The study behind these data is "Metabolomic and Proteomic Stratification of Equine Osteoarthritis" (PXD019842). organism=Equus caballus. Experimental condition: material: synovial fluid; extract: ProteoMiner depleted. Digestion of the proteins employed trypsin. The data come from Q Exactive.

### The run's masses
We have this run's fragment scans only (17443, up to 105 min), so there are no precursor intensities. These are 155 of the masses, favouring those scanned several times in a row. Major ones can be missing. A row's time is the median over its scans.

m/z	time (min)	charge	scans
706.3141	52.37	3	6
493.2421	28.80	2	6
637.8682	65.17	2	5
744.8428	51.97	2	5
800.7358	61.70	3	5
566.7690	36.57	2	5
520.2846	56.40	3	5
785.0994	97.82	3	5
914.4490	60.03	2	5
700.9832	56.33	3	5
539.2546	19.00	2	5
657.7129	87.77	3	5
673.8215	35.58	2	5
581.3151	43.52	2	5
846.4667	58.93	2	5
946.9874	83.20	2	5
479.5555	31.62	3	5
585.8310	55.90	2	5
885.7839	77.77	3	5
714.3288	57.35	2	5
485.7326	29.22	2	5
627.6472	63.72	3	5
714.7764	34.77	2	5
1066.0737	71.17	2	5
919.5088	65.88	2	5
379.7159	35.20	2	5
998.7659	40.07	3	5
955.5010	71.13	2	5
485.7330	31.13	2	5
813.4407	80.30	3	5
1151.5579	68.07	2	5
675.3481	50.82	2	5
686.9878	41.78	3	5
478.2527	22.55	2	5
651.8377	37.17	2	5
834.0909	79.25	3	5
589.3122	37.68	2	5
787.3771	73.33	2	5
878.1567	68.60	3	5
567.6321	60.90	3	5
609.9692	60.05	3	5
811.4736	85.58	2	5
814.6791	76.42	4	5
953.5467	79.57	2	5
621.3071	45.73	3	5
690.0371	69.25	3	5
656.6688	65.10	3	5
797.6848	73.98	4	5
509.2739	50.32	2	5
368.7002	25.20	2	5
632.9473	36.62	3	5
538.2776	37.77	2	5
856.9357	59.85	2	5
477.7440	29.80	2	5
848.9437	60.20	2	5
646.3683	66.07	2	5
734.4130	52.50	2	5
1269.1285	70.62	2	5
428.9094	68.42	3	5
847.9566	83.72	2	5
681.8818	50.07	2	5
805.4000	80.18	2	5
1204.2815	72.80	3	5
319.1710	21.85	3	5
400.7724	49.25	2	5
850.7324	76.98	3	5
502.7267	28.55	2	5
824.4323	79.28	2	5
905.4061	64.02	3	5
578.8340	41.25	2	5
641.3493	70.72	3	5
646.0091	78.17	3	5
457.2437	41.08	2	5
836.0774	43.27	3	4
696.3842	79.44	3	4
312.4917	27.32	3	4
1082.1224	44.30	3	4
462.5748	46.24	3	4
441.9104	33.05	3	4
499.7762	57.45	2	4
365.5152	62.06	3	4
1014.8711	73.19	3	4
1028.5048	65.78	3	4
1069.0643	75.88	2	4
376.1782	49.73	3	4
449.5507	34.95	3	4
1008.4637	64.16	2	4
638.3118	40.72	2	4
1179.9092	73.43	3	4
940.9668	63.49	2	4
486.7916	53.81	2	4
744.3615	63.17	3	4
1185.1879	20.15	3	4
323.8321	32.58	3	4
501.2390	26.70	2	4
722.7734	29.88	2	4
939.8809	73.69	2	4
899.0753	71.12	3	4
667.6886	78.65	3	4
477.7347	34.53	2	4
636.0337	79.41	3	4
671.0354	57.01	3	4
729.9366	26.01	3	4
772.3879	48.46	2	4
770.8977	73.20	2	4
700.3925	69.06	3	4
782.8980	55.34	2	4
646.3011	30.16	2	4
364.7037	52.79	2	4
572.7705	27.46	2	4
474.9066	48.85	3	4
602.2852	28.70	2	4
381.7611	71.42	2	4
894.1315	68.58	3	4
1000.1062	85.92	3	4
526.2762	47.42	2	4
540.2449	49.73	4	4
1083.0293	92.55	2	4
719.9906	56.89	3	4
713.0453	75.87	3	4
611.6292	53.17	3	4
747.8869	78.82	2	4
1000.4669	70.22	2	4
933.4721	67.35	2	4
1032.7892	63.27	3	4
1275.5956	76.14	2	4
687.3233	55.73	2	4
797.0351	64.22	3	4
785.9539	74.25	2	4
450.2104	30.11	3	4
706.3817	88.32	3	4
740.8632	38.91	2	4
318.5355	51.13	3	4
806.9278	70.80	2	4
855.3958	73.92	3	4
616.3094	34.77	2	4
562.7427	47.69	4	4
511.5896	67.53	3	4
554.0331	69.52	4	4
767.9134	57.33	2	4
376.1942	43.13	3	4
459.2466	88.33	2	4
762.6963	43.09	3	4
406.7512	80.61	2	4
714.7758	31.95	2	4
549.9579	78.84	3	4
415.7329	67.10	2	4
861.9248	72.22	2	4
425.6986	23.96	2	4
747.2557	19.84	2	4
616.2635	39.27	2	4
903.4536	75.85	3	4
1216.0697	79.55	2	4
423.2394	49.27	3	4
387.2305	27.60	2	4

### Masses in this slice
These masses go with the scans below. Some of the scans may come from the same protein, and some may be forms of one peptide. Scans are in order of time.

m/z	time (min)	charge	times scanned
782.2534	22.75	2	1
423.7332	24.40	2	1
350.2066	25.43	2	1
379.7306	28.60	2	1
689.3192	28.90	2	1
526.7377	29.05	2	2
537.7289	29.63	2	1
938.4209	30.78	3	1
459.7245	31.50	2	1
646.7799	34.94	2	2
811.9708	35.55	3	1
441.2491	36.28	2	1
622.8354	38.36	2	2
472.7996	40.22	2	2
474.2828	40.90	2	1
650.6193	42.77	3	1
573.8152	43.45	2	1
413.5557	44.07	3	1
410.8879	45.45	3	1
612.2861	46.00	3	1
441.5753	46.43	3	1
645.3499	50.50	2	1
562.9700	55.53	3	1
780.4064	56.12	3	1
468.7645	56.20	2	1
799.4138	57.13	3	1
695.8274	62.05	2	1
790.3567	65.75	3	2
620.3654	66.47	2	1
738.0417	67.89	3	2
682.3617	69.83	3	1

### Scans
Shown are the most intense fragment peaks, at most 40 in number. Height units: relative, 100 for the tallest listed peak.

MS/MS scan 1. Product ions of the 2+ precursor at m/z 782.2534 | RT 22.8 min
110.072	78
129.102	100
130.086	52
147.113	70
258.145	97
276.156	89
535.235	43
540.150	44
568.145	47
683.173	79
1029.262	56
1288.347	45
Annotation: {"y1 +K": 147.113, "y2 +E": 276.156, "y5 +GSD": 535.235, "b5": 568.145, "b6 +D": 683.173, "b9 +C[Carbamidomethyl]AD": 1029.262, "b12 +GSD": 1288.347, "y1-H2O": 129.102, "y1-NH3": 130.086, "y2-H2O": 258.145, "a5": 540.150, "immonium H": 110.072}
Assignment: C[Pyro-carbamidomethyl]DGDHDC[Carbamidomethyl]ADGSDEK
Estimated confidence: 0.35
Source protein: Prolow-density lipoprotein receptor-related protein 1 (LRP1, F6PMY4), if the peptide is right

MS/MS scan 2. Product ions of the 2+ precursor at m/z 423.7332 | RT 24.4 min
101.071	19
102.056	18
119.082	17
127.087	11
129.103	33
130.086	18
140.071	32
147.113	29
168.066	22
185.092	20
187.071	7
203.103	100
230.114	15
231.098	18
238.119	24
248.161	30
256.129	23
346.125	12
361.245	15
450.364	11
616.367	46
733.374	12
Annotation: {"y1 +K": 147.113, "y2 +T": 248.161, "y3 +I": 361.245, "y6 +GPT": 616.367, "b2 +TE": 231.098, "y1-H2O": 129.103, "y1-NH3": 130.086, "a2": 203.103, "EG internal": 187.071, "GPT-H2O internal": 238.119, "GPT internal": 256.129, "immonium E": 102.056}
Assignment: TEGPTITK
Estimated confidence: 0.98
Source protein: Periostin (POSTN, F6Y0G5)

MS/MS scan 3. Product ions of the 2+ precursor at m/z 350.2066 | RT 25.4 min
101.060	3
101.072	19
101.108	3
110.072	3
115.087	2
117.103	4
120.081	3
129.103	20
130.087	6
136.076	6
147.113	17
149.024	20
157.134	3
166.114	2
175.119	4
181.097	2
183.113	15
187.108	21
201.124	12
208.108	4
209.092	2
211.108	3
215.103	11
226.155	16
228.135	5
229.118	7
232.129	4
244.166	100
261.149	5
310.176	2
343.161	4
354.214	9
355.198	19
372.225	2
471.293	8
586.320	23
Annotation: {"y1 +K": 147.113, "y2 +P": 244.166, "y4 +AG": 372.225, "y5 +V": 471.293, "y6 +D": 586.320, "b2 +LD": 229.118, "y1-H2O": 129.103, "y1-NH3": 130.087, "y2-H2O": 226.155, "y4-H2O": 354.214, "y4-NH3": 355.198, "b2-H2O": 211.108, "b3-H2O": 310.176, "a2": 201.124, "DV-CO internal": 187.108, "DV internal": 215.103, "VAG internal": 228.135, "DVAG internal": 343.161, "immonium K": 101.108}
Assignment: LDVAGPK
Estimated confidence: 0.98
Source protein: Factor VII-activating protease (HABP2, A0A5F5PJC3)

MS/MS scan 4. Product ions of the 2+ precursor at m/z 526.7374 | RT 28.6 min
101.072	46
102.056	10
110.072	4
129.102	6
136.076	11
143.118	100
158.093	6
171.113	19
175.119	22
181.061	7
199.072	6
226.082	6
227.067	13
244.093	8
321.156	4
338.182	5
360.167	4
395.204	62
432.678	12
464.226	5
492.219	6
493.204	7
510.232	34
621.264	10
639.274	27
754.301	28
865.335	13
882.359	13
Annotation: {"y1 +R": 175.119, "y2 +Y": 338.182, "y3 +G": 395.204, "y4 +D": 510.232, "y5 +E": 639.274, "y6 +D": 754.301, "y7 +Q": 882.359, "b2 +GL": 171.113, "y1-NH3": 158.093, "y2-NH3": 321.156, "y4-H2O": 492.219, "y4-NH3": 493.204, "y5-H2O": 621.264, "y7-NH3": 865.335, "y7-H2O 2+": 432.678, "a2": 143.118, "QD internal": 244.093, "immonium Q": 101.072, "immonium E": 102.056, "immonium Y": 136.076}
Assignment: GLQDEDGYR
Estimated confidence: 0.99
Source protein: C4a anaphylatoxin (LOC100059239, A0A9L0R7H5)

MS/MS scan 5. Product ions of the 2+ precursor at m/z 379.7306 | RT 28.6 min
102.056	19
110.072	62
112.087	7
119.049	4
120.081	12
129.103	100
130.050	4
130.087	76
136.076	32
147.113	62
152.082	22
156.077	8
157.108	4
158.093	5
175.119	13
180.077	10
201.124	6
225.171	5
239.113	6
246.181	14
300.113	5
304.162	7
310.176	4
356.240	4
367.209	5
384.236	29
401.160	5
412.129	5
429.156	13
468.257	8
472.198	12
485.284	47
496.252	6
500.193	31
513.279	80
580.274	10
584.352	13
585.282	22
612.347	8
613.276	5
Annotation: {"y1 +K": 147.113, "y2 +V": 246.181, "b4": 384.236, "b5 +E": 513.279, "b6 +V": 612.347, "y1-H2O": 129.103, "y1-NH3": 130.087, "b4-NH3": 367.209, "b5-NH3": 496.252, "a4": 356.240, "a5": 485.284, "a6": 584.352, "immonium E": 102.056, "immonium R-NH3": 112.087}
Assignment: RGVAEVK
Estimated confidence: 0.80
Source protein: SAM domain-containing protein (A0A5F5PKV4), if the peptide is right

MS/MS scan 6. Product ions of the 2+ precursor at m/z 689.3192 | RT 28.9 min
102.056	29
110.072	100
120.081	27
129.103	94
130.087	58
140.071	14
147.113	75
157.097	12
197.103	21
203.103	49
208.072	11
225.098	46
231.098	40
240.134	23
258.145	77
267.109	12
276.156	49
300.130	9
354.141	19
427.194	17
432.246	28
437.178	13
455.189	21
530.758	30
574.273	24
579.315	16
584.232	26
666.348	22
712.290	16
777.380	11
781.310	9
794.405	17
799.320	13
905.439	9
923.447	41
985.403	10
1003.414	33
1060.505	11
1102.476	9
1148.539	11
Annotation: {"y1 +K": 147.113, "y2 +E": 276.156, "y4 +GV": 432.246, "y5 +F": 579.315, "y6 +S": 666.348, "y7 +Q": 794.405, "y8 +E": 923.447, "y9 +H": 1060.505, "y9 2+": 530.758, "y10 2+ +S": 574.273, "b2 +TE": 231.098, "b4 +SH": 455.189, "b5 +E": 584.232, "b6 +Q": 712.290, "b7 +S": 799.320, "b9 +FG": 1003.414, "b10 +V": 1102.476, "y1-H2O": 129.103, "y1-NH3": 130.087, "y2-H2O": 258.145, "y7-NH3": 777.380, "y8-H2O": 905.439, "b4-H2O": 437.178, "b7-H2O": 781.310, "b9-H2O": 985.403, "a2": 203.103, "a4": 427.194, "GV internal": 157.097, "SH-CO internal": 197.103, "SH internal": 225.098, "HE internal": 267.109, "ESH internal": 354.141, "immonium E": 102.056, "immonium H": 110.072, "immonium F": 120.081}
Assignment: TESHEQSFGVEK
Estimated confidence: 0.99
Source protein: Factor VII-activating protease (HABP2, A0A5F5PJC3)

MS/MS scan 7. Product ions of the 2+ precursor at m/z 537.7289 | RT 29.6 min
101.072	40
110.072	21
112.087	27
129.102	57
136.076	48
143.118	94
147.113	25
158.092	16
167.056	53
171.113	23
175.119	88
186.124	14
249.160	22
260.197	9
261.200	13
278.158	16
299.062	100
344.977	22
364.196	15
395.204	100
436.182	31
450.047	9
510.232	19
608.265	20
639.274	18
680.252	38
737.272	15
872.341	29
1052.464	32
Against scan 4, the neutral mass is about 21.98 Da heavier. Recurring here: that scan's b2, y1, y3, y4 and y5.
Annotation: {"y1 +R": 175.119, "y3 +GY": 395.204, "y4 +D": 510.232, "y5 +E": 639.274, "b2 +GL": 171.113, "b4 +QD[Cation:Na]": 436.182, "b6 +ED": 680.252, "b7 +G": 737.272, "y1-NH3": 158.092, "a2": 143.118, "immonium Q": 101.072, "immonium R-NH3": 112.087, "immonium Y": 136.076}
Assignment: GLQDEDGYR plus a sodium ion in place of a proton (+21.982 Da), site not determined
Estimated confidence: 0.90
Source protein: C4a anaphylatoxin (LOC100059239, A0A9L0R7H5)

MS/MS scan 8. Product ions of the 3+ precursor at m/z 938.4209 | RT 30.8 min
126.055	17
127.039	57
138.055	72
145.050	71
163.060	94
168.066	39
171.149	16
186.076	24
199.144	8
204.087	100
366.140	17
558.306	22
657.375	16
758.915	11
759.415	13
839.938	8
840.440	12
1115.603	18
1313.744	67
Annotation: no ion series assigned
Assignment: none found

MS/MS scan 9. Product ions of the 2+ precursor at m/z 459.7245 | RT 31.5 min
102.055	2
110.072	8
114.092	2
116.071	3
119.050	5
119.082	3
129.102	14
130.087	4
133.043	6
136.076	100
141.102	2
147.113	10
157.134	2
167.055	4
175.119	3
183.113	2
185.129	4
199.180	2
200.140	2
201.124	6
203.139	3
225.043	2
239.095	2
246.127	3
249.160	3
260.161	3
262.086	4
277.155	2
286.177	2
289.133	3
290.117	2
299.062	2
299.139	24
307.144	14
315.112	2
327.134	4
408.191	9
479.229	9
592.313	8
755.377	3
Annotation: {"y1 +K": 147.113, "y2 +C[Carbamidomethyl]": 307.144, "y3 +T": 408.191, "y4 +A": 479.229, "y5 +I": 592.313, "y6 +Y": 755.377, "b2 +YY": 327.134, "y1-H2O": 129.102, "y1-NH3": 130.087, "y2-H2O": 289.133, "y2-NH3": 290.117, "a2": 299.139, "IA-CO internal": 157.134, "IA internal": 185.129, "YI-CO internal": 249.160, "TC[Carbamidomethyl] internal": 262.086, "YI internal": 277.155, "IAT internal": 286.177, "immonium C(cam)": 133.043, "immonium Y": 136.076}
Assignment: YYIATC[Carbamidomethyl]K
Estimated confidence: 0.99
Source protein: Complement C1r subcomponent (C1R, F6Z5L1)

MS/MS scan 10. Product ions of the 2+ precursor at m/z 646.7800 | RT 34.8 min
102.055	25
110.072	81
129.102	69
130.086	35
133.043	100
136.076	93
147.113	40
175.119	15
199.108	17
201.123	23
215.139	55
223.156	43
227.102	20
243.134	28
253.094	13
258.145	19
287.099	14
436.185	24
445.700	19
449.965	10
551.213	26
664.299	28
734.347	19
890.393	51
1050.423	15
Annotation: {"y1 +K": 147.113, "y3 +C[Carbamidomethyl]E": 436.185, "y4 +D": 551.213, "y5 +I": 664.299, "y7 +PE": 890.393, "y7 2+": 445.700, "y8 +C[Carbamidomethyl]": 1050.423, "b2 +LE": 243.134, "y1-H2O": 129.102, "y1-NH3": 130.086, "y2-H2O": 258.145, "a2": 215.139, "immonium E": 102.055, "immonium C(cam)": 133.043}
Assignment: LEC[Carbamidomethyl]PEIDC[Carbamidomethyl]EK
Estimated confidence: 0.99
Source protein: Interferon induced protein with tetratricopeptide repeats 5 (IFIT5, A0A9L0TSZ4)

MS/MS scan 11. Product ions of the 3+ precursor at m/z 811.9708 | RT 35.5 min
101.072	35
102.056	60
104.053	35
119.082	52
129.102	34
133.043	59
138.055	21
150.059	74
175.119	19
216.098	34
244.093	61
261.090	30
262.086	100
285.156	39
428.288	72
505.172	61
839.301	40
Annotation: {"y1 +M": 150.059, "y6": 839.301, "b2 +TC[Carbamidomethyl]": 262.086, "b4 +QD": 505.172, "y2-H2O": 261.090, "TN internal": 216.098, "QD internal": 244.093, "immonium Q": 101.072, "immonium E": 102.056, "immonium M": 104.053, "immonium C(cam)": 133.043}
Assignment: TC[Carbamidomethyl]QDINEC[Carbamidomethyl]ETTNEC[Carbamidomethyl]REDEM
Estimated confidence: 0.60
Source protein: EGF-containing fibulin-like extracellular matrix protein 1 (EFEMP1, F6PVG3), if the peptide is right

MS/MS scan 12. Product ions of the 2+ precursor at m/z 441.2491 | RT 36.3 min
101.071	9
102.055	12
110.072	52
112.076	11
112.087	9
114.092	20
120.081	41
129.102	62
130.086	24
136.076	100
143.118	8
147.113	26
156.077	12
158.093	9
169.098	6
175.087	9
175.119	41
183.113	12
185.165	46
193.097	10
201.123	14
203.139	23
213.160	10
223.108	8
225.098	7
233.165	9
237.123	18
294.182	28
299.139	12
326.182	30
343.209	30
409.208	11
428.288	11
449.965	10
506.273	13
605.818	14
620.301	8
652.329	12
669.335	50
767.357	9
Annotation: {"y1 +R": 175.119, "y3 +PA": 343.209, "y4 +Y": 506.273, "y5 +Y": 669.335, "b2 +IV": 213.160, "y1-NH3": 158.093, "y3-NH3": 326.182, "a2": 185.165, "immonium R-NH3": 112.087, "immonium Y": 136.076}
Assignment: IVYYPAR
Estimated confidence: 0.95
Source protein: Collagen alpha-1(XIV) chain (COL14A1, A0A9L0RD15)

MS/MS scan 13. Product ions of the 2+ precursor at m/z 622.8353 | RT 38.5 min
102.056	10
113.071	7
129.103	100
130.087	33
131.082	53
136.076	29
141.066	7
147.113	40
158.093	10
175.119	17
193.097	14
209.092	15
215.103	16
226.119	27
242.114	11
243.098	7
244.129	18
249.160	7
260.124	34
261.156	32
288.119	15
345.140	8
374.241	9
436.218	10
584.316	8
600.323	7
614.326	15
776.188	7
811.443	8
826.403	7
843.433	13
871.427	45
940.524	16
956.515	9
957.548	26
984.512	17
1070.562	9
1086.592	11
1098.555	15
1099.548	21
Annotation: {"y1 +K": 147.113, "y2 +N": 261.156, "y3 +L": 374.241, "y8": 957.548, "b3 +DTA": 288.119, "b4 +G": 345.140, "b6 +LR": 614.326, "b8 +QE": 871.427, "b8 2+": 436.218, "b9 +L": 984.512, "b10 +N": 1098.555, "y1-H2O": 129.103, "y1-NH3": 130.087, "y2-NH3": 244.129, "y8-NH3": 940.524, "a3": 260.124, "a8": 843.433, "a9": 956.515, "a10": 1070.562, "immonium E": 102.056}
Assignment: DTAGLRQELNK
Estimated confidence: 0.75

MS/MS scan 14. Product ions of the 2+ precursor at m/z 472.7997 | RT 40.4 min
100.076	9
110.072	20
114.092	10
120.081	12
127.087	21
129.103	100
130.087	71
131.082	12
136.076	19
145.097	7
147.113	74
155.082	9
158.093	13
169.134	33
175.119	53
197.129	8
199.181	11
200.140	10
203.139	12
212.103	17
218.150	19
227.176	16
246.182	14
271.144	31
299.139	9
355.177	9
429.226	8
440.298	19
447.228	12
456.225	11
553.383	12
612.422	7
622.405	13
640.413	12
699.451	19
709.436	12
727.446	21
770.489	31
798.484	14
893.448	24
Annotation: {"y1 +K": 147.113, "b5": 640.413, "b7 +GT": 798.484, "y1-H2O": 129.103, "y1-NH3": 130.087, "b5-H2O": 622.405, "a5": 612.422, "a7": 770.489}
Assignment: KIK[Carbamidomethyl]VNGTK
Estimated confidence: 0.20
Next best: LLTKRGEK (0.15); [Carbamidomethyl]-KIKVNGTK (0.05)
Source protein: Integrin alpha-8 (ITGA8, F7BGF1), if the peptide is right

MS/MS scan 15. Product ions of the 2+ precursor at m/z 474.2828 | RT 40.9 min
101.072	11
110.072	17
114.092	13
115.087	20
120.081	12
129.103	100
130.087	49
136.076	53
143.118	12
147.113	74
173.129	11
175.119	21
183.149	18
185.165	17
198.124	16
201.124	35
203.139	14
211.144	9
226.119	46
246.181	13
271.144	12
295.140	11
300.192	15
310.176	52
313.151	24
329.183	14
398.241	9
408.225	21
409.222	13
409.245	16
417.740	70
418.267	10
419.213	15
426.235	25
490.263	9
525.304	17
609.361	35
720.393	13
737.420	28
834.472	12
Annotation: {"y1 +K": 147.113, "y2 +Y": 310.176, "y3 +V": 409.245, "y5 +SI": 609.361, "y6 +Q": 737.420, "y7 +P": 834.472, "y7 2+": 417.740, "b2 +LP": 211.144, "b4 +QS": 426.235, "y1-H2O": 129.103, "y1-NH3": 130.087, "y6-NH3": 720.393, "b4-H2O": 408.225, "a2": 183.149, "a4": 398.241, "SI-CO internal": 173.129, "PQ-CO internal": 198.124, "SI internal": 201.124, "PQ internal": 226.119, "PQS-H2O internal": 295.140, "SIV internal": 300.192, "PQS internal": 313.151, "QSI internal": 329.183, "PQSIV internal": 525.304, "immonium Q": 101.072, "immonium Y": 136.076}
Assignment: LPQSIVYK
Estimated confidence: 0.99
Source protein: EGF-containing fibulin-like extracellular matrix protein 1 (EFEMP1, F6PVG3)

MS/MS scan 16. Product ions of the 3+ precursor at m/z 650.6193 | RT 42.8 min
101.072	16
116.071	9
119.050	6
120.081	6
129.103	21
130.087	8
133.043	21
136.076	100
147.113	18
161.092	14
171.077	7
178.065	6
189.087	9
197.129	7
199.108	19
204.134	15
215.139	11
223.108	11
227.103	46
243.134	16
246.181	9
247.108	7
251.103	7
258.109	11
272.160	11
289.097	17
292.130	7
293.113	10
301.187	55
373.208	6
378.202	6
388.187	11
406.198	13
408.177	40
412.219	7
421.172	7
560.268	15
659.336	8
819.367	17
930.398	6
Annotation: no ion series assigned
Assignment: no confident match

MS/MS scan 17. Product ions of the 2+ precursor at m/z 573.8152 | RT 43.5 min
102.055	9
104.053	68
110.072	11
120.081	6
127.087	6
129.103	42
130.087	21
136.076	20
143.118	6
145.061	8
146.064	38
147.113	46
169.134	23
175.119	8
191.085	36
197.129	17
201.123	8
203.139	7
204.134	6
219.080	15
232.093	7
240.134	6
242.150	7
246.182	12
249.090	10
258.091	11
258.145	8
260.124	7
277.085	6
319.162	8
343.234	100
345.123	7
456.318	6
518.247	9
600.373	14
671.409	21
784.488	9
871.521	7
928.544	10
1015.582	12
Annotation: {"y1 +K": 147.113, "y2 +V": 246.182, "y3 +P": 343.234, "y4 +I": 456.318, "y6 +SG": 600.373, "y7 +A": 671.409, "y8 +L": 784.488, "y9 +S": 871.521, "y10 +G": 928.544, "y11 +S": 1015.582, "b2 +MS": 219.080, "y1-H2O": 129.103, "y1-NH3": 130.087, "b3-H2O": 258.091, "b4-H2O": 345.123, "a2": 191.085, "SG internal": 145.061, "PV-CO internal": 169.134, "PV internal": 197.129, "SL internal": 201.123, "SGS internal": 232.093, "GSL-H2O internal": 240.134, "GSL internal": 258.145, "immonium M": 104.053}
Assignment: MSGSLASGIPVK
Estimated confidence: 0.99
Source protein: C4a anaphylatoxin (LOC100059239, A0A9L0R7H5)

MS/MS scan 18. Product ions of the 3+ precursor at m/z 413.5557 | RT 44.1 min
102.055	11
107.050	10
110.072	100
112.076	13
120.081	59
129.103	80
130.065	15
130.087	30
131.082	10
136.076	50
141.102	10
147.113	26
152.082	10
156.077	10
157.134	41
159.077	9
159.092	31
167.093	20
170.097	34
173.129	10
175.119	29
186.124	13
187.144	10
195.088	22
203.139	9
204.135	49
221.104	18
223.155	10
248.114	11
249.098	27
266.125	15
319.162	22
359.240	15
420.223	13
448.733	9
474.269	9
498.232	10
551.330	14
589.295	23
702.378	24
Annotation: {"y1 +R": 175.119, "y3 +AL": 359.240, "y4 +D": 474.269, "y5 +D": 589.295, "y6 +I": 702.378, "y7 2+ +H": 420.223, "y8 2+ +G": 448.733, "a2": 157.134, "AGH internal": 266.125, "immonium H": 110.072}
Assignment: ALSAGHIDDALR
Estimated confidence: 0.99
Source protein: Stress-induced-phosphoprotein 1 (STIP1, F7E1X2)

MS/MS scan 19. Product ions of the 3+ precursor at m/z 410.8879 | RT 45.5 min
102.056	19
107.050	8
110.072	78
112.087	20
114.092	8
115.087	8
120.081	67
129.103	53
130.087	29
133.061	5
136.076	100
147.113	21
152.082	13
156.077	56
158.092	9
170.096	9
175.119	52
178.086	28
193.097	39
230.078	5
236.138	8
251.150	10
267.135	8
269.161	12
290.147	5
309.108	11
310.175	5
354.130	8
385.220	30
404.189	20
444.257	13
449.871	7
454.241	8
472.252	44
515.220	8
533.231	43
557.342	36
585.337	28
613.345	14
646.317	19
Annotation: {"y1 +R": 175.119, "y2 +D": 290.147, "y3 +N": 404.189, "y4 +E": 533.231, "y5 +L": 646.317, "b3 +RID": 385.220, "b4 +S": 472.252, "b5 +L": 585.337, "y1-NH3": 158.092, "y4-H2O": 515.220, "b4-H2O": 454.241, "a4": 444.257, "a5": 557.342, "immonium E": 102.056, "immonium R-NH3": 112.087}
Assignment: RIDSLLENDR
Estimated confidence: 0.99
Source protein: Clusterin (CLU, Q29482)

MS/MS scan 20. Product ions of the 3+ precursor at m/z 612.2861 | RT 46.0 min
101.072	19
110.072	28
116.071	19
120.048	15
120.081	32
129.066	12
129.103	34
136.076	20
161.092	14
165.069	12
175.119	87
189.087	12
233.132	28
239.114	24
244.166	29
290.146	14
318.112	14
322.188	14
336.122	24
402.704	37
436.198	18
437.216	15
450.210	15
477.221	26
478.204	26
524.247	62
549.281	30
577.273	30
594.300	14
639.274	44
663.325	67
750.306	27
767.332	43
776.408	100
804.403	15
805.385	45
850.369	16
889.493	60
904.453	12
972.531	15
Annotation: {"y1 +R": 175.119, "y2 +D": 290.146, "y3 +F": 437.216, "y4 +S": 524.247, "y5 +D": 639.274, "y6 +Q": 767.332, "b5": 594.300, "y6-NH3": 750.306, "y7-CH4SO": 850.369, "b2-H2O": 239.114, "b4-H2O": 477.221, "b4-NH3": 478.204, "b5-NH3": 577.273, "b7-H2O": 804.403, "b7-NH3": 805.385, "b7-H2O 2+": 402.704, "b8-NH3": 904.453, "a1": 101.072, "immonium H": 110.072, "immonium F": 120.081}
Assignment: QQTHVLDVM[Oxidation]QDSFDR
Estimated confidence: 0.99
Source protein: Clusterin (CLU, Q29482)
Further peaks fit a co-eluting peptide: STM[Oxidation]ILNLC[Carbamidomethyl]TR/2 at m/z 612.81, with b2 189.087, b3 336.122, y3 436.198, y4 549.281, y5 663.325, y6 776.408, y7 889.493

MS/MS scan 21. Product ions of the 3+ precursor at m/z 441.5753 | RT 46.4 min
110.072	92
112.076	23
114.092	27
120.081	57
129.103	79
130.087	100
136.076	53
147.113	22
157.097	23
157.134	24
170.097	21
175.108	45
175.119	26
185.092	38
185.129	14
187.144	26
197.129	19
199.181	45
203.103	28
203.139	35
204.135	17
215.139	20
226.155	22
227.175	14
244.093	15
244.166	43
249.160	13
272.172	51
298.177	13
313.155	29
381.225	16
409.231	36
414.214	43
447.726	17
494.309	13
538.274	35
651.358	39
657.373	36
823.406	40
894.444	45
Annotation: {"y1 +R": 175.119, "y2 +P": 272.172, "y3 +H": 409.231, "y4 +E": 538.274, "y5 +I": 651.358, "y7 +GD": 823.406, "y8 +A": 894.444, "y8 2+": 447.726, "b2 +TT": 203.103, "b2-H2O": 185.092, "b3-H2O": 298.177, "a2": 175.108, "AGD internal": 244.093, "immonium H": 110.072}
Assignment: TTLLAGDIEHPR
Estimated confidence: 0.99
Source protein: Prolow-density lipoprotein receptor-related protein 1 (LRP1, F6PMY4)

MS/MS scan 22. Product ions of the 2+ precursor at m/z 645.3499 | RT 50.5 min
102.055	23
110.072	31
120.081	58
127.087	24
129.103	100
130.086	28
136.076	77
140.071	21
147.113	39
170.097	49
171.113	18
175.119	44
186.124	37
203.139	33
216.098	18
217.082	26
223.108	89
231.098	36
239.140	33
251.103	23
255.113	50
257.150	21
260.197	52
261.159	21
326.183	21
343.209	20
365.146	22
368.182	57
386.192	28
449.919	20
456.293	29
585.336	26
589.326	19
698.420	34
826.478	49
Annotation: {"y1 +R": 175.119, "y3 +PA": 343.209, "y4 +L": 456.293, "y5 +E": 585.336, "y6 +L": 698.420, "y7 +Q": 826.478, "b2 +SY": 251.103, "b3 +N": 365.146, "y3-NH3": 326.183, "a2": 223.108, "immonium E": 102.055, "immonium Y": 136.076}
Assignment: SYNVQLELPAR
Estimated confidence: 0.99
Source protein: Nidogen 2 (NID2, F6VYL1)

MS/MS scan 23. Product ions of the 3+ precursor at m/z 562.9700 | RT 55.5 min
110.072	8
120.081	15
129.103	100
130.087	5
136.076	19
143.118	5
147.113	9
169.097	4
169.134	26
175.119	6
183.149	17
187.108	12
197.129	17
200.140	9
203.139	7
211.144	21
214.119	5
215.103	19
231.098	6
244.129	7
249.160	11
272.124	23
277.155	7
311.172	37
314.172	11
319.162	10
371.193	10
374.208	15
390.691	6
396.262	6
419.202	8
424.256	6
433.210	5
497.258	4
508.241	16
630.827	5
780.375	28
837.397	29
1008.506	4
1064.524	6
Annotation: {"y1 +R": 175.119, "y4 +HGQ": 497.258, "y7 +PGE[Carbamidomethyl]": 837.397, "y7 2+": 419.202, "y9 +NL": 1064.524, "y11 2+ +PV": 630.827, "b2 +VD": 215.103, "b3 +V": 314.172, "a2": 187.108, "immonium H": 110.072}
Assignment: VDVLPVNLPGE[Carbamidomethyl]HGQR
Estimated confidence: 0.55
Next best: VDVLPVNLGPE[Carbamidomethyl]HGQR (0.10); VDVLPVNLPGEH[Carbamidomethyl]GQR (0.05)
Source protein: Fibronectin (FN1, Q28377), if the peptide is right

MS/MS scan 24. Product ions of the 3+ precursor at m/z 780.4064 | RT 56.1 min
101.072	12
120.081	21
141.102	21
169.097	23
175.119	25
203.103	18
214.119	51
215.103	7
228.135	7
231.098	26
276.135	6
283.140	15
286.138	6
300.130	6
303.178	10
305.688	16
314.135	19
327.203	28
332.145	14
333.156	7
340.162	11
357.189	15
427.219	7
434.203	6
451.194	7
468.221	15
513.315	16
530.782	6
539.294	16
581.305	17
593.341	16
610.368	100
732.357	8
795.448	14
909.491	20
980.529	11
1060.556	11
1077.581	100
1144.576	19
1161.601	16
Annotation: {"y1 +R": 175.119, "y2 +Q": 303.178, "y4 +PI": 513.315, "y5 +P": 610.368, "y5 2+": 305.688, "y7 +GQ": 795.448, "y8 +N": 909.491, "y9 +A": 980.529, "y10 +P": 1077.581, "y10 2+": 539.294, "b2 +TE": 231.098, "b3 +T": 332.145, "y5-NH3": 593.341, "y10-NH3": 1060.556, "y10-NH3 2+": 530.782, "b3-H2O": 314.135, "b4-H2O": 427.219, "b7-H2O": 732.357, "a2": 203.103, "PA-CO internal": 141.102, "PA internal": 169.097, "VD internal": 215.103, "QV internal": 228.135, "FQ internal": 276.135, "PAN internal": 283.140, "VDA internal": 286.138, "NGQ internal": 300.130, "GFQ internal": 333.156, "PANG internal": 340.162, "TGFQ internal": 434.203, "PANGQ internal": 468.221, "immonium Q": 101.072, "immonium F": 120.081}
Assignment: TETITGFQVDAVPANGQPPIQR
Estimated confidence: 0.90
Source protein: Fibronectin (FN1, Q28377)

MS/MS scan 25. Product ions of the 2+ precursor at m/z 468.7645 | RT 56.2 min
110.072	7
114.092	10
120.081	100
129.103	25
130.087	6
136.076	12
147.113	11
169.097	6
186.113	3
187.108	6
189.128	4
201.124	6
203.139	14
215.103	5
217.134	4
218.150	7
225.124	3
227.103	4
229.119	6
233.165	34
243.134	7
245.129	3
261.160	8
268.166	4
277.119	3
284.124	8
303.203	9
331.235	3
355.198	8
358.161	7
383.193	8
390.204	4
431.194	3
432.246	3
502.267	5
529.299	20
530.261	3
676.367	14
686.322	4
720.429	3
Annotation: {"y1 +K": 147.113, "y3 +GV": 303.203, "y4 +E": 432.246, "y5 +P": 529.299, "y6 +F": 676.367, "b2 +FL": 261.160, "y1-H2O": 129.103, "y1-NH3": 130.087, "a2": 233.165, "FP-CO internal": 217.134, "PE internal": 227.103, "FP internal": 245.129, "PEG internal": 284.124, "PEGV internal": 383.193, "FPEG internal": 431.194, "immonium F": 120.081}
Assignment: FLFPEGVK
Estimated confidence: 0.99
Source protein: 10-formyltetrahydrofolate dehydrogenase (ALDH1L1, H9H007)

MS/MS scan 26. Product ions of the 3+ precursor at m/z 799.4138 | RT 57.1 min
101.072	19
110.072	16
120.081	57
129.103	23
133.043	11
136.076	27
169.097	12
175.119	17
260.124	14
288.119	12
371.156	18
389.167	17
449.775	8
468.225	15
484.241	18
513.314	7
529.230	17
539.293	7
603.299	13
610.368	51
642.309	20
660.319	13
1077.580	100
Annotation: {"y1 +R": 175.119, "y4 +PIQ": 513.314, "y5 +P": 610.368, "y10": 1077.580, "y10 2+": 539.293, "b2 +[Carbamidomethyl]-TE": 288.119, "b3 +T": 389.167, "b5 +IT": 603.299, "b6 +G": 660.319, "b3-H2O": 371.156, "b4-H2O": 484.241, "b6-H2O": 642.309, "a2": 260.124, "PA internal": 169.097, "immonium Q": 101.072, "immonium F": 120.081}
Assignment: [Carbamidomethyl]-TETITGFQVDAVPANGQPPIQR
Estimated confidence: 0.35
Source protein: Fibronectin (FN1, Q28377), if the peptide is right

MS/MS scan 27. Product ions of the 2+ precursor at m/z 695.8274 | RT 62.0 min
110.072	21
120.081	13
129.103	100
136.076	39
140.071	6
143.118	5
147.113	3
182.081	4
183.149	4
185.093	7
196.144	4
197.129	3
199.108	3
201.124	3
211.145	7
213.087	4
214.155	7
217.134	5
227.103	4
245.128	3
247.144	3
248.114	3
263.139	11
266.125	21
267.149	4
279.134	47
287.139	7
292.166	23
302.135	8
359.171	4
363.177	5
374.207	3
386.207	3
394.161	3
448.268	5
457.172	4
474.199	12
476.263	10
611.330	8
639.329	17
Annotation: {"y1 +Y": 182.081, "y2 +P": 279.134, "y3 +D": 394.161, "b3 +AGH": 266.125, "b4 +P": 363.177, "b5 +L": 476.263, "b6 +Y": 639.329, "b3-H2O": 248.114, "a5": 448.268, "a6": 611.330, "PL-CO internal": 183.149, "DP-CO internal": 185.093, "PL internal": 211.145, "DP internal": 213.087, "PF-CO internal": 217.134, "PF internal": 245.128, "PFN internal": 359.171, "PLY internal": 374.207, "PFND internal": 474.199, "immonium H": 110.072, "immonium F": 120.081, "immonium Y": 136.076}
Assignment: AGHPLYPFNDPY
Estimated confidence: 0.99
Source protein: Aldo-keto reductase family 1 member A1 (AKR1A1, K9K2L1)

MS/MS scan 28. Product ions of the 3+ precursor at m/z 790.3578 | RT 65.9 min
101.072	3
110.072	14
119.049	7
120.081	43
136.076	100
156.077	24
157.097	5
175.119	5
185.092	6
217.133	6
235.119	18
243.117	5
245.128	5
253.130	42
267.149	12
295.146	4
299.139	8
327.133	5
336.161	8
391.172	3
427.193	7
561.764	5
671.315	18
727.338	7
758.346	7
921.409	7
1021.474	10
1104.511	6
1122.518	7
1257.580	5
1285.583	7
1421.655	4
Annotation: {"y1 +H": 156.077, "y2 +P": 253.130, "y4 +SS": 427.193, "y6 +PF": 671.315, "y6 2+": 336.161, "y7 +S": 758.346, "y8 +Y": 921.409, "b2 +FF": 295.146, "b8": 1021.474, "b9 +T": 1122.518, "b9 2+": 561.764, "b10 +Y": 1285.583, "y2-H2O": 235.119, "b9-H2O": 1104.511, "a2": 267.149, "SP-CO internal": 157.097, "SP internal": 185.092, "PF-CO internal": 217.133, "PF internal": 245.128, "YY-CO internal": 299.139, "YY internal": 327.133, "immonium Q": 101.072, "immonium H": 110.072, "immonium F": 120.081, "immonium Y": 136.076}
Assignment: FFTREPQDTYYYSPFSSPH
Estimated confidence: 0.99
Source protein: Clusterin (CLU, Q29482)

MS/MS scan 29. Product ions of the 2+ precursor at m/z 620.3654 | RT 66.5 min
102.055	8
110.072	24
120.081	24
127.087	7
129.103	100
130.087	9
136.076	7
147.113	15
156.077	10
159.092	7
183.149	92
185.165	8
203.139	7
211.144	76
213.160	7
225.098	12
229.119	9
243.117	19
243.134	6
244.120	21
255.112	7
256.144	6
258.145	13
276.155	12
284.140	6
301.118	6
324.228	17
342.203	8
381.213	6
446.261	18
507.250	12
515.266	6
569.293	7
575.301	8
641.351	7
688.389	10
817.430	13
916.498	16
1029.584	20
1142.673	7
Annotation: {"y1 +K": 147.113, "y2 +E": 276.155, "y4 +GI": 446.261, "y5 +E": 575.301, "y6 +L": 688.389, "y7 +E": 817.430, "y8 +V": 916.498, "y9 +L": 1029.584, "y10 +L": 1142.673, "b2 +PL": 211.144, "b3 +L": 324.228, "y1-H2O": 129.103, "y1-NH3": 130.087, "y2-H2O": 258.145, "a2": 183.149, "LV-CO internal": 185.165, "LV internal": 213.160, "VE internal": 229.119, "EL internal": 243.134, "LVE internal": 342.203, "immonium E": 102.055}
Assignment: PLLVELEGIEK
Estimated confidence: 0.99
Source protein: Pregnancy zone protein (LOC100061763, F6REX3)

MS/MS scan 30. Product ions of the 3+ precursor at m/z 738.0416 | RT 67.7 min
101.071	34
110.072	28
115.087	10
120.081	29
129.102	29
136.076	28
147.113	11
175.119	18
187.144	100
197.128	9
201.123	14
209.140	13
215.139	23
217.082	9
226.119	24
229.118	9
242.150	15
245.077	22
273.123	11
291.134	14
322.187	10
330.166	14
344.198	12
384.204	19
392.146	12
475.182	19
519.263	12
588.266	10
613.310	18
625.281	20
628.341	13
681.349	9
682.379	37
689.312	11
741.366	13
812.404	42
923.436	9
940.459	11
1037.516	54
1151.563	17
Annotation: {"y1 +R": 175.119, "y2 +F": 322.187, "y4 +YQ": 613.310, "y5 +Q": 741.366, "y6 +A": 812.404, "y7 +Q": 940.459, "y8 +P": 1037.516, "y8 2+": 519.263, "y9 +N": 1151.563, "b2 +TL": 215.139, "b3 +D": 330.166, "y7-NH3": 923.436, "b2-H2O": 197.128, "b5-H2O": 588.266, "b6-H2O": 689.312, "a2": 187.144, "LD-CO internal": 201.123, "DE-CO internal": 217.082, "PQ internal": 226.119, "LD internal": 229.118, "LQ internal": 242.150, "DE internal": 245.077, "DEF internal": 392.146, "immonium Q": 101.071, "immonium F": 120.081, "immonium Y": 136.076}
Assignment: TLDEFTILQNPQAQYQFR
Estimated confidence: 0.99
Source protein: Complement C1r subcomponent (C1R, F6Z5L1)

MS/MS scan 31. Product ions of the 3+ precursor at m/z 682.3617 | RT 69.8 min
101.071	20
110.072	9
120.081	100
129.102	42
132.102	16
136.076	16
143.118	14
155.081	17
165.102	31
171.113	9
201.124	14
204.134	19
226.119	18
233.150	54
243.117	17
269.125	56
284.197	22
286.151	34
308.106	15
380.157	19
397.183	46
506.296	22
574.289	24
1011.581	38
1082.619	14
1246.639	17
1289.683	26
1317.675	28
Annotation: {"y1 +L": 132.102, "y2 +T": 233.150, "y10": 1011.581, "b2 +FC[Carbamidomethyl]": 308.106, "b10 2+": 574.289, "b11 +V": 1246.639, "b12 +A": 1317.675, "a12": 1289.683, "APG internal": 226.119, "PGN internal": 269.125, "LVA internal": 284.197, "PGNQ internal": 397.183, "immonium Q": 101.071, "immonium F": 120.081}
Assignment: FC[Carbamidomethyl]GTFRPAPLVAPGNQVTL
Estimated confidence: 0.90
Source protein: Procollagen C-endopeptidase enhancer (PCOLCE, F6WZ69)

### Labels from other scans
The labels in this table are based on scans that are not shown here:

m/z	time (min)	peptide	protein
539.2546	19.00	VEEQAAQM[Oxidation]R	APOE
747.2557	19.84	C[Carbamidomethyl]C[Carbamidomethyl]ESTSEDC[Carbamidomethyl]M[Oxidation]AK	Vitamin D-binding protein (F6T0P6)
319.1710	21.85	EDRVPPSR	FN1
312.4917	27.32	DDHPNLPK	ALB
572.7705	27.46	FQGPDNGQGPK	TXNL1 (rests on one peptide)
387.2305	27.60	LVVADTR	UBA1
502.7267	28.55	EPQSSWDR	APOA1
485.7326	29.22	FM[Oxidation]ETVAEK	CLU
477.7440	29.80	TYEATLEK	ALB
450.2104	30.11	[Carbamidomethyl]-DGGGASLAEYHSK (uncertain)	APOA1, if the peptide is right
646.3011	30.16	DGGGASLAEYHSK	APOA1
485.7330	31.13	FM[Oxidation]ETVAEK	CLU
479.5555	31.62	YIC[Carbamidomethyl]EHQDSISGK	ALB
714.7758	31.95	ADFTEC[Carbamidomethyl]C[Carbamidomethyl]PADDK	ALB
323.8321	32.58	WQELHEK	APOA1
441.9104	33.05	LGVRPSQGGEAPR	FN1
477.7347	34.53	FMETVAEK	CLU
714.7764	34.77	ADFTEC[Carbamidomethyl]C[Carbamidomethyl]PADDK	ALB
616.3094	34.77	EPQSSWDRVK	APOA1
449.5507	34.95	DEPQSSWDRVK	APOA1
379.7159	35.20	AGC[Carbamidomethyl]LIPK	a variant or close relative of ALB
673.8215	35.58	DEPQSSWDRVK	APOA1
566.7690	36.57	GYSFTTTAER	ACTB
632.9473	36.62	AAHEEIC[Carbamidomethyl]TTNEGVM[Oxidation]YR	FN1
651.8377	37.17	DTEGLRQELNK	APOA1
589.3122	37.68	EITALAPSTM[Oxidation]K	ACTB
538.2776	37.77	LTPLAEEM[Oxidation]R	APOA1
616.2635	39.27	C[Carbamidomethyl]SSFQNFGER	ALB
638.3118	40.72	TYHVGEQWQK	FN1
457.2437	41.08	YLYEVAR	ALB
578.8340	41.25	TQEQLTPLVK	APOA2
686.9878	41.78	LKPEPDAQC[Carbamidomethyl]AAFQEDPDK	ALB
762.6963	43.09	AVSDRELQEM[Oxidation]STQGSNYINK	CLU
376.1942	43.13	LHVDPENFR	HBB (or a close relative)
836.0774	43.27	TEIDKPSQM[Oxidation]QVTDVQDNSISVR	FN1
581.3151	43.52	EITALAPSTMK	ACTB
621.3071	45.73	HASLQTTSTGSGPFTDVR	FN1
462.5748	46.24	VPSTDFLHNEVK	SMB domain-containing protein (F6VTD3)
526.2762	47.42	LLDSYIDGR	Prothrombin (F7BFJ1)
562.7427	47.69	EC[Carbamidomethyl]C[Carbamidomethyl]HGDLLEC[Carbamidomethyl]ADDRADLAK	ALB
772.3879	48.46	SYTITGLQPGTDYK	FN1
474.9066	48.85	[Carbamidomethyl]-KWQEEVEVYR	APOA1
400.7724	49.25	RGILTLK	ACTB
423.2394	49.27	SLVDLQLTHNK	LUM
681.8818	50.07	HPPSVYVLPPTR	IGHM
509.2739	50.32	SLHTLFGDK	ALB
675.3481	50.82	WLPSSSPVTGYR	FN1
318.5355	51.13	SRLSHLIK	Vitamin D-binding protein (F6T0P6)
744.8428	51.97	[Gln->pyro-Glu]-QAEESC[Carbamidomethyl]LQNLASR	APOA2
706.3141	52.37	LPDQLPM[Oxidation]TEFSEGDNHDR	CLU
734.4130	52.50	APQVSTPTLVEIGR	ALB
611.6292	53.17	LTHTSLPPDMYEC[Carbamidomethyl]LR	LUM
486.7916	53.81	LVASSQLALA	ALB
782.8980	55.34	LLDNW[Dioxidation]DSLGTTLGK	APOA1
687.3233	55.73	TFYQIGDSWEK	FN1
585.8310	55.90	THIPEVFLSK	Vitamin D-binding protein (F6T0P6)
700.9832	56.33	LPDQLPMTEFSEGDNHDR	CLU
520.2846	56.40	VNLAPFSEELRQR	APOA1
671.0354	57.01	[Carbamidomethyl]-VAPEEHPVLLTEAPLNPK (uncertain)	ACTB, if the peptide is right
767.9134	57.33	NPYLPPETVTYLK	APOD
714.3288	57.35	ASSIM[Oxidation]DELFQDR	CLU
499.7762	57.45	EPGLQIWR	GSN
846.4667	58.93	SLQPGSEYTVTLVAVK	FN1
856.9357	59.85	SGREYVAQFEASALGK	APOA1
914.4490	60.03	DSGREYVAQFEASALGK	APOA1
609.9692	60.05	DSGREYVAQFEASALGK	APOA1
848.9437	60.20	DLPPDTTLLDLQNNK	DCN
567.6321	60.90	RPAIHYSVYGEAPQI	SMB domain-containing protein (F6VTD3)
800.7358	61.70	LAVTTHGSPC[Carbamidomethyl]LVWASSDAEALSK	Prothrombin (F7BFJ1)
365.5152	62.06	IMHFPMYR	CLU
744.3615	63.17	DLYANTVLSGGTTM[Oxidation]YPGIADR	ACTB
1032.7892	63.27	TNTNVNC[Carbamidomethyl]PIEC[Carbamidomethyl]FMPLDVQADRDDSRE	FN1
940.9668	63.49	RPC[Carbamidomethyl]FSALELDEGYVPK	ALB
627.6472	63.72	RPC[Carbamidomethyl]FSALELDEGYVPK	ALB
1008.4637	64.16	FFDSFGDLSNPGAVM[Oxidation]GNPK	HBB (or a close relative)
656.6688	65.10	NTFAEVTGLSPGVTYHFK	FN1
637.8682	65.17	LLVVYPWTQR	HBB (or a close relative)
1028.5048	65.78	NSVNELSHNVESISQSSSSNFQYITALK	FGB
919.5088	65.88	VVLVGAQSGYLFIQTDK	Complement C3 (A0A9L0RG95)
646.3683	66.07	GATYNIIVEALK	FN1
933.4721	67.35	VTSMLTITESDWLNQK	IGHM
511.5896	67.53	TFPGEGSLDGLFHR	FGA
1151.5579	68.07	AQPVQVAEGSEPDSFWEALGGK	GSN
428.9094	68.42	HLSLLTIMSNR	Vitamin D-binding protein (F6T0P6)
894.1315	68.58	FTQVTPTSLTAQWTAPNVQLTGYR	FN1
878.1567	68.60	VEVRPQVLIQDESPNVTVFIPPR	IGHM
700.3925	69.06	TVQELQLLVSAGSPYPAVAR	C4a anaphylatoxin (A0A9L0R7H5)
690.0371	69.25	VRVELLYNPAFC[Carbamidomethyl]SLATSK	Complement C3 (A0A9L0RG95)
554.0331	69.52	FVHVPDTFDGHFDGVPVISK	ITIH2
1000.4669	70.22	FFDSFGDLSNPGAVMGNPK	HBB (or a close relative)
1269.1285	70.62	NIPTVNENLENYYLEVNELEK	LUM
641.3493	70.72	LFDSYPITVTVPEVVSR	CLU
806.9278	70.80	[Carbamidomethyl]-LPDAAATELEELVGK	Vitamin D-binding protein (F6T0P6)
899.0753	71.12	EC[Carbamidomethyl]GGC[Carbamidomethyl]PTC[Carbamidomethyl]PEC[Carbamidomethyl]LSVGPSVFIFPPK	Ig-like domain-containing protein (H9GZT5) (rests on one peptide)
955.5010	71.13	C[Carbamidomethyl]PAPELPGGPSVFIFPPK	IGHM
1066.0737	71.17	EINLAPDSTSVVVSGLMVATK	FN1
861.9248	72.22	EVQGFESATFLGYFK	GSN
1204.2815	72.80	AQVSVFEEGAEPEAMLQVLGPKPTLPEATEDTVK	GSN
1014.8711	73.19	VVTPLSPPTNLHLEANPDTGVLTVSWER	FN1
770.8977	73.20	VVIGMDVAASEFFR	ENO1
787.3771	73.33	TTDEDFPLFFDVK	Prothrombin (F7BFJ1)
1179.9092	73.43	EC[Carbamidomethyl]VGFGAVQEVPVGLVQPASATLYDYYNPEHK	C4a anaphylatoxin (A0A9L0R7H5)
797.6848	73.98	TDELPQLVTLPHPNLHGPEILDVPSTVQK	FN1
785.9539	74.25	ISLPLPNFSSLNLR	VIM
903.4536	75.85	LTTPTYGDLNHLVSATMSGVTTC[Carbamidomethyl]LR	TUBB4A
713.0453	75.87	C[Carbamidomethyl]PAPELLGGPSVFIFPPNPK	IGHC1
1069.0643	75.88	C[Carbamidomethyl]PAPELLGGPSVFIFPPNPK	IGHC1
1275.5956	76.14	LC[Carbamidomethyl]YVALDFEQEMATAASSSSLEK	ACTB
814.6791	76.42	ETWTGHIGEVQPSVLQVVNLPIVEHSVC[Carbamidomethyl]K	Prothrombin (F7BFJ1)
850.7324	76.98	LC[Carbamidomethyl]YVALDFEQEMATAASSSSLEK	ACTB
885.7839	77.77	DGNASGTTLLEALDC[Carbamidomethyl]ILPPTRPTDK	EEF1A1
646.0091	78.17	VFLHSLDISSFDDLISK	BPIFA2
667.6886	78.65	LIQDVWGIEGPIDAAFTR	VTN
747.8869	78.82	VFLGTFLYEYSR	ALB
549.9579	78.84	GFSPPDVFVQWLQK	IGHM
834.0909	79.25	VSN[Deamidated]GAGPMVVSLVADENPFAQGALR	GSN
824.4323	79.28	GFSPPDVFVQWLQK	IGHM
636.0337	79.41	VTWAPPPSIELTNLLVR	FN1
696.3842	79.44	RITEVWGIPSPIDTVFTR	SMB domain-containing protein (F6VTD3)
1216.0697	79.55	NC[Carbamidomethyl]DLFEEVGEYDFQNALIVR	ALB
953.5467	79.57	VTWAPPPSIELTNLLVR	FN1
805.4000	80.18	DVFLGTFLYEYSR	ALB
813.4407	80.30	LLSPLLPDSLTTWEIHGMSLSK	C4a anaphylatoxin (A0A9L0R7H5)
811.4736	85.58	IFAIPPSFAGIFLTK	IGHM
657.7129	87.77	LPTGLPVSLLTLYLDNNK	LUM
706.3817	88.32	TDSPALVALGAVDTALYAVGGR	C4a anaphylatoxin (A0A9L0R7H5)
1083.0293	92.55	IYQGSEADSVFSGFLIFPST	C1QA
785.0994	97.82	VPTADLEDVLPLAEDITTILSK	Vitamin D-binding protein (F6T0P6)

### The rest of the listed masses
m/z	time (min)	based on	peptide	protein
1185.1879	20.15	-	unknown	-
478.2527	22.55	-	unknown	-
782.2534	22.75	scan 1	C[Pyro-carbamidomethyl]DGDHDC[Carbamidomethyl]ADGSDEK (only a guess)	LRP1, if the peptide is right
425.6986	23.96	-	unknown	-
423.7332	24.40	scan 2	TEGPTITK	POSTN
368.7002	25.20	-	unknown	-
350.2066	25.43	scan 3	LDVAGPK	HABP2
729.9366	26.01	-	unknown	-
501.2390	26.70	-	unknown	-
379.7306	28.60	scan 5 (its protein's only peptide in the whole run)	RGVAEVK (uncertain)	SAM domain-containing protein (A0A5F5PKV4), if the peptide is right (rests on one peptide)
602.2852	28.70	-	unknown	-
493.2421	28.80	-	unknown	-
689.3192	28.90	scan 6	TESHEQSFGVEK	HABP2
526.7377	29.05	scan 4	GLQDEDGYR	C4a anaphylatoxin (A0A9L0R7H5)
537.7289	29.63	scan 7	GLQDEDGYR with a sodium ion in place of a proton (+21.982 Da); the site is not settled	C4a anaphylatoxin (A0A9L0R7H5)
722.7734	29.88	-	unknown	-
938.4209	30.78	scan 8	unknown	-
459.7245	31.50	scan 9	YYIATC[Carbamidomethyl]K	C1R
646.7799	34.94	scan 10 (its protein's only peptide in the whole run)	LEC[Carbamidomethyl]PEIDC[Carbamidomethyl]EK	IFIT5 (rests on one peptide)
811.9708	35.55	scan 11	TC[Carbamidomethyl]QDINEC[Carbamidomethyl]ETTNEC[Carbamidomethyl]REDEM (uncertain)	EFEMP1, if the peptide is right
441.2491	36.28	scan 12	IVYYPAR	COL14A1
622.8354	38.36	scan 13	DTAGLRQELNK (uncertain)	-
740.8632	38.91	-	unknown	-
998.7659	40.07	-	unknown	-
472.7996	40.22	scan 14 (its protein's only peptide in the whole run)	KIK[Carbamidomethyl]VNGTK (only a guess)	ITGA8, if the peptide is right (rests on one peptide)
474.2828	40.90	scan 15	LPQSIVYK	EFEMP1
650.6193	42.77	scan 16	unknown	-
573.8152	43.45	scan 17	MSGSLASGIPVK	C4a anaphylatoxin (A0A9L0R7H5)
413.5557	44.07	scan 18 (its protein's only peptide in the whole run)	ALSAGHIDDALR	STIP1 (rests on one peptide)
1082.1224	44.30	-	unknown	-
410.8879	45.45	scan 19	RIDSLLENDR	CLU
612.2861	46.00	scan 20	QQTHVLDVM[Oxidation]QDSFDR	CLU
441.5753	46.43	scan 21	TTLLAGDIEHPR	LRP1
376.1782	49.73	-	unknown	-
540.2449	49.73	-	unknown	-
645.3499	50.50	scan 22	SYNVQLELPAR	NID2
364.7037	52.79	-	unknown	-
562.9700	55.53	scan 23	VDVLPVNLPGE[Carbamidomethyl]HGQR (uncertain)	FN1, if the peptide is right
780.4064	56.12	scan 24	TETITGFQVDAVPANGQPPIQR	FN1
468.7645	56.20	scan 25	FLFPEGVK	ALDH1L1
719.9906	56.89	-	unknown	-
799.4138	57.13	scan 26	[Carbamidomethyl]-TETITGFQVDAVPANGQPPIQR (only a guess)	FN1, if the peptide is right
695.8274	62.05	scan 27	AGHPLYPFNDPY	AKR1A1
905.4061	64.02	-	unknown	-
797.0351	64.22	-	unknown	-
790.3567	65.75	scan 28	FFTREPQDTYYYSPFSSPH	CLU
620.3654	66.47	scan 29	PLLVELEGIEK	Pregnancy zone protein (F6REX3)
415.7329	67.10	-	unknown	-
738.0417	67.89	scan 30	TLDEFTILQNPQAQYQFR	C1R
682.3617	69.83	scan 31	FC[Carbamidomethyl]GTFRPAPLVAPGNQVTL	PCOLCE
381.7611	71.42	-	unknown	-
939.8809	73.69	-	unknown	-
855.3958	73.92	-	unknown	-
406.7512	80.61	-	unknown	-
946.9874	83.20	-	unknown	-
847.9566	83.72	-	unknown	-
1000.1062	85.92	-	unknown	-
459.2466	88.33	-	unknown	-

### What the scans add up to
- Scans 3 and 6: 2 peptides of Factor VII-activating protease (HABP2, A0A5F5PJC3). These scans cover residues 238-244 and 342-353 of its 519 residues.
- Scans 4, 7 and 17: 2 peptides of C4a anaphylatoxin (LOC100059239, A0A9L0R7H5). These scans cover residues 393-404 and 1605-1613 of its 1744 residues.
- Scans 9 and 30: 2 peptides of Complement C1r subcomponent (C1R, F6Z5L1). These scans cover residues 315-332 and 334-340 of its 706 residues.
- Scans 19, 20 and 28: 3 peptides of Clusterin (CLU, Q29482). These scans cover residues 157-181 and 194-212 of its 449 residues.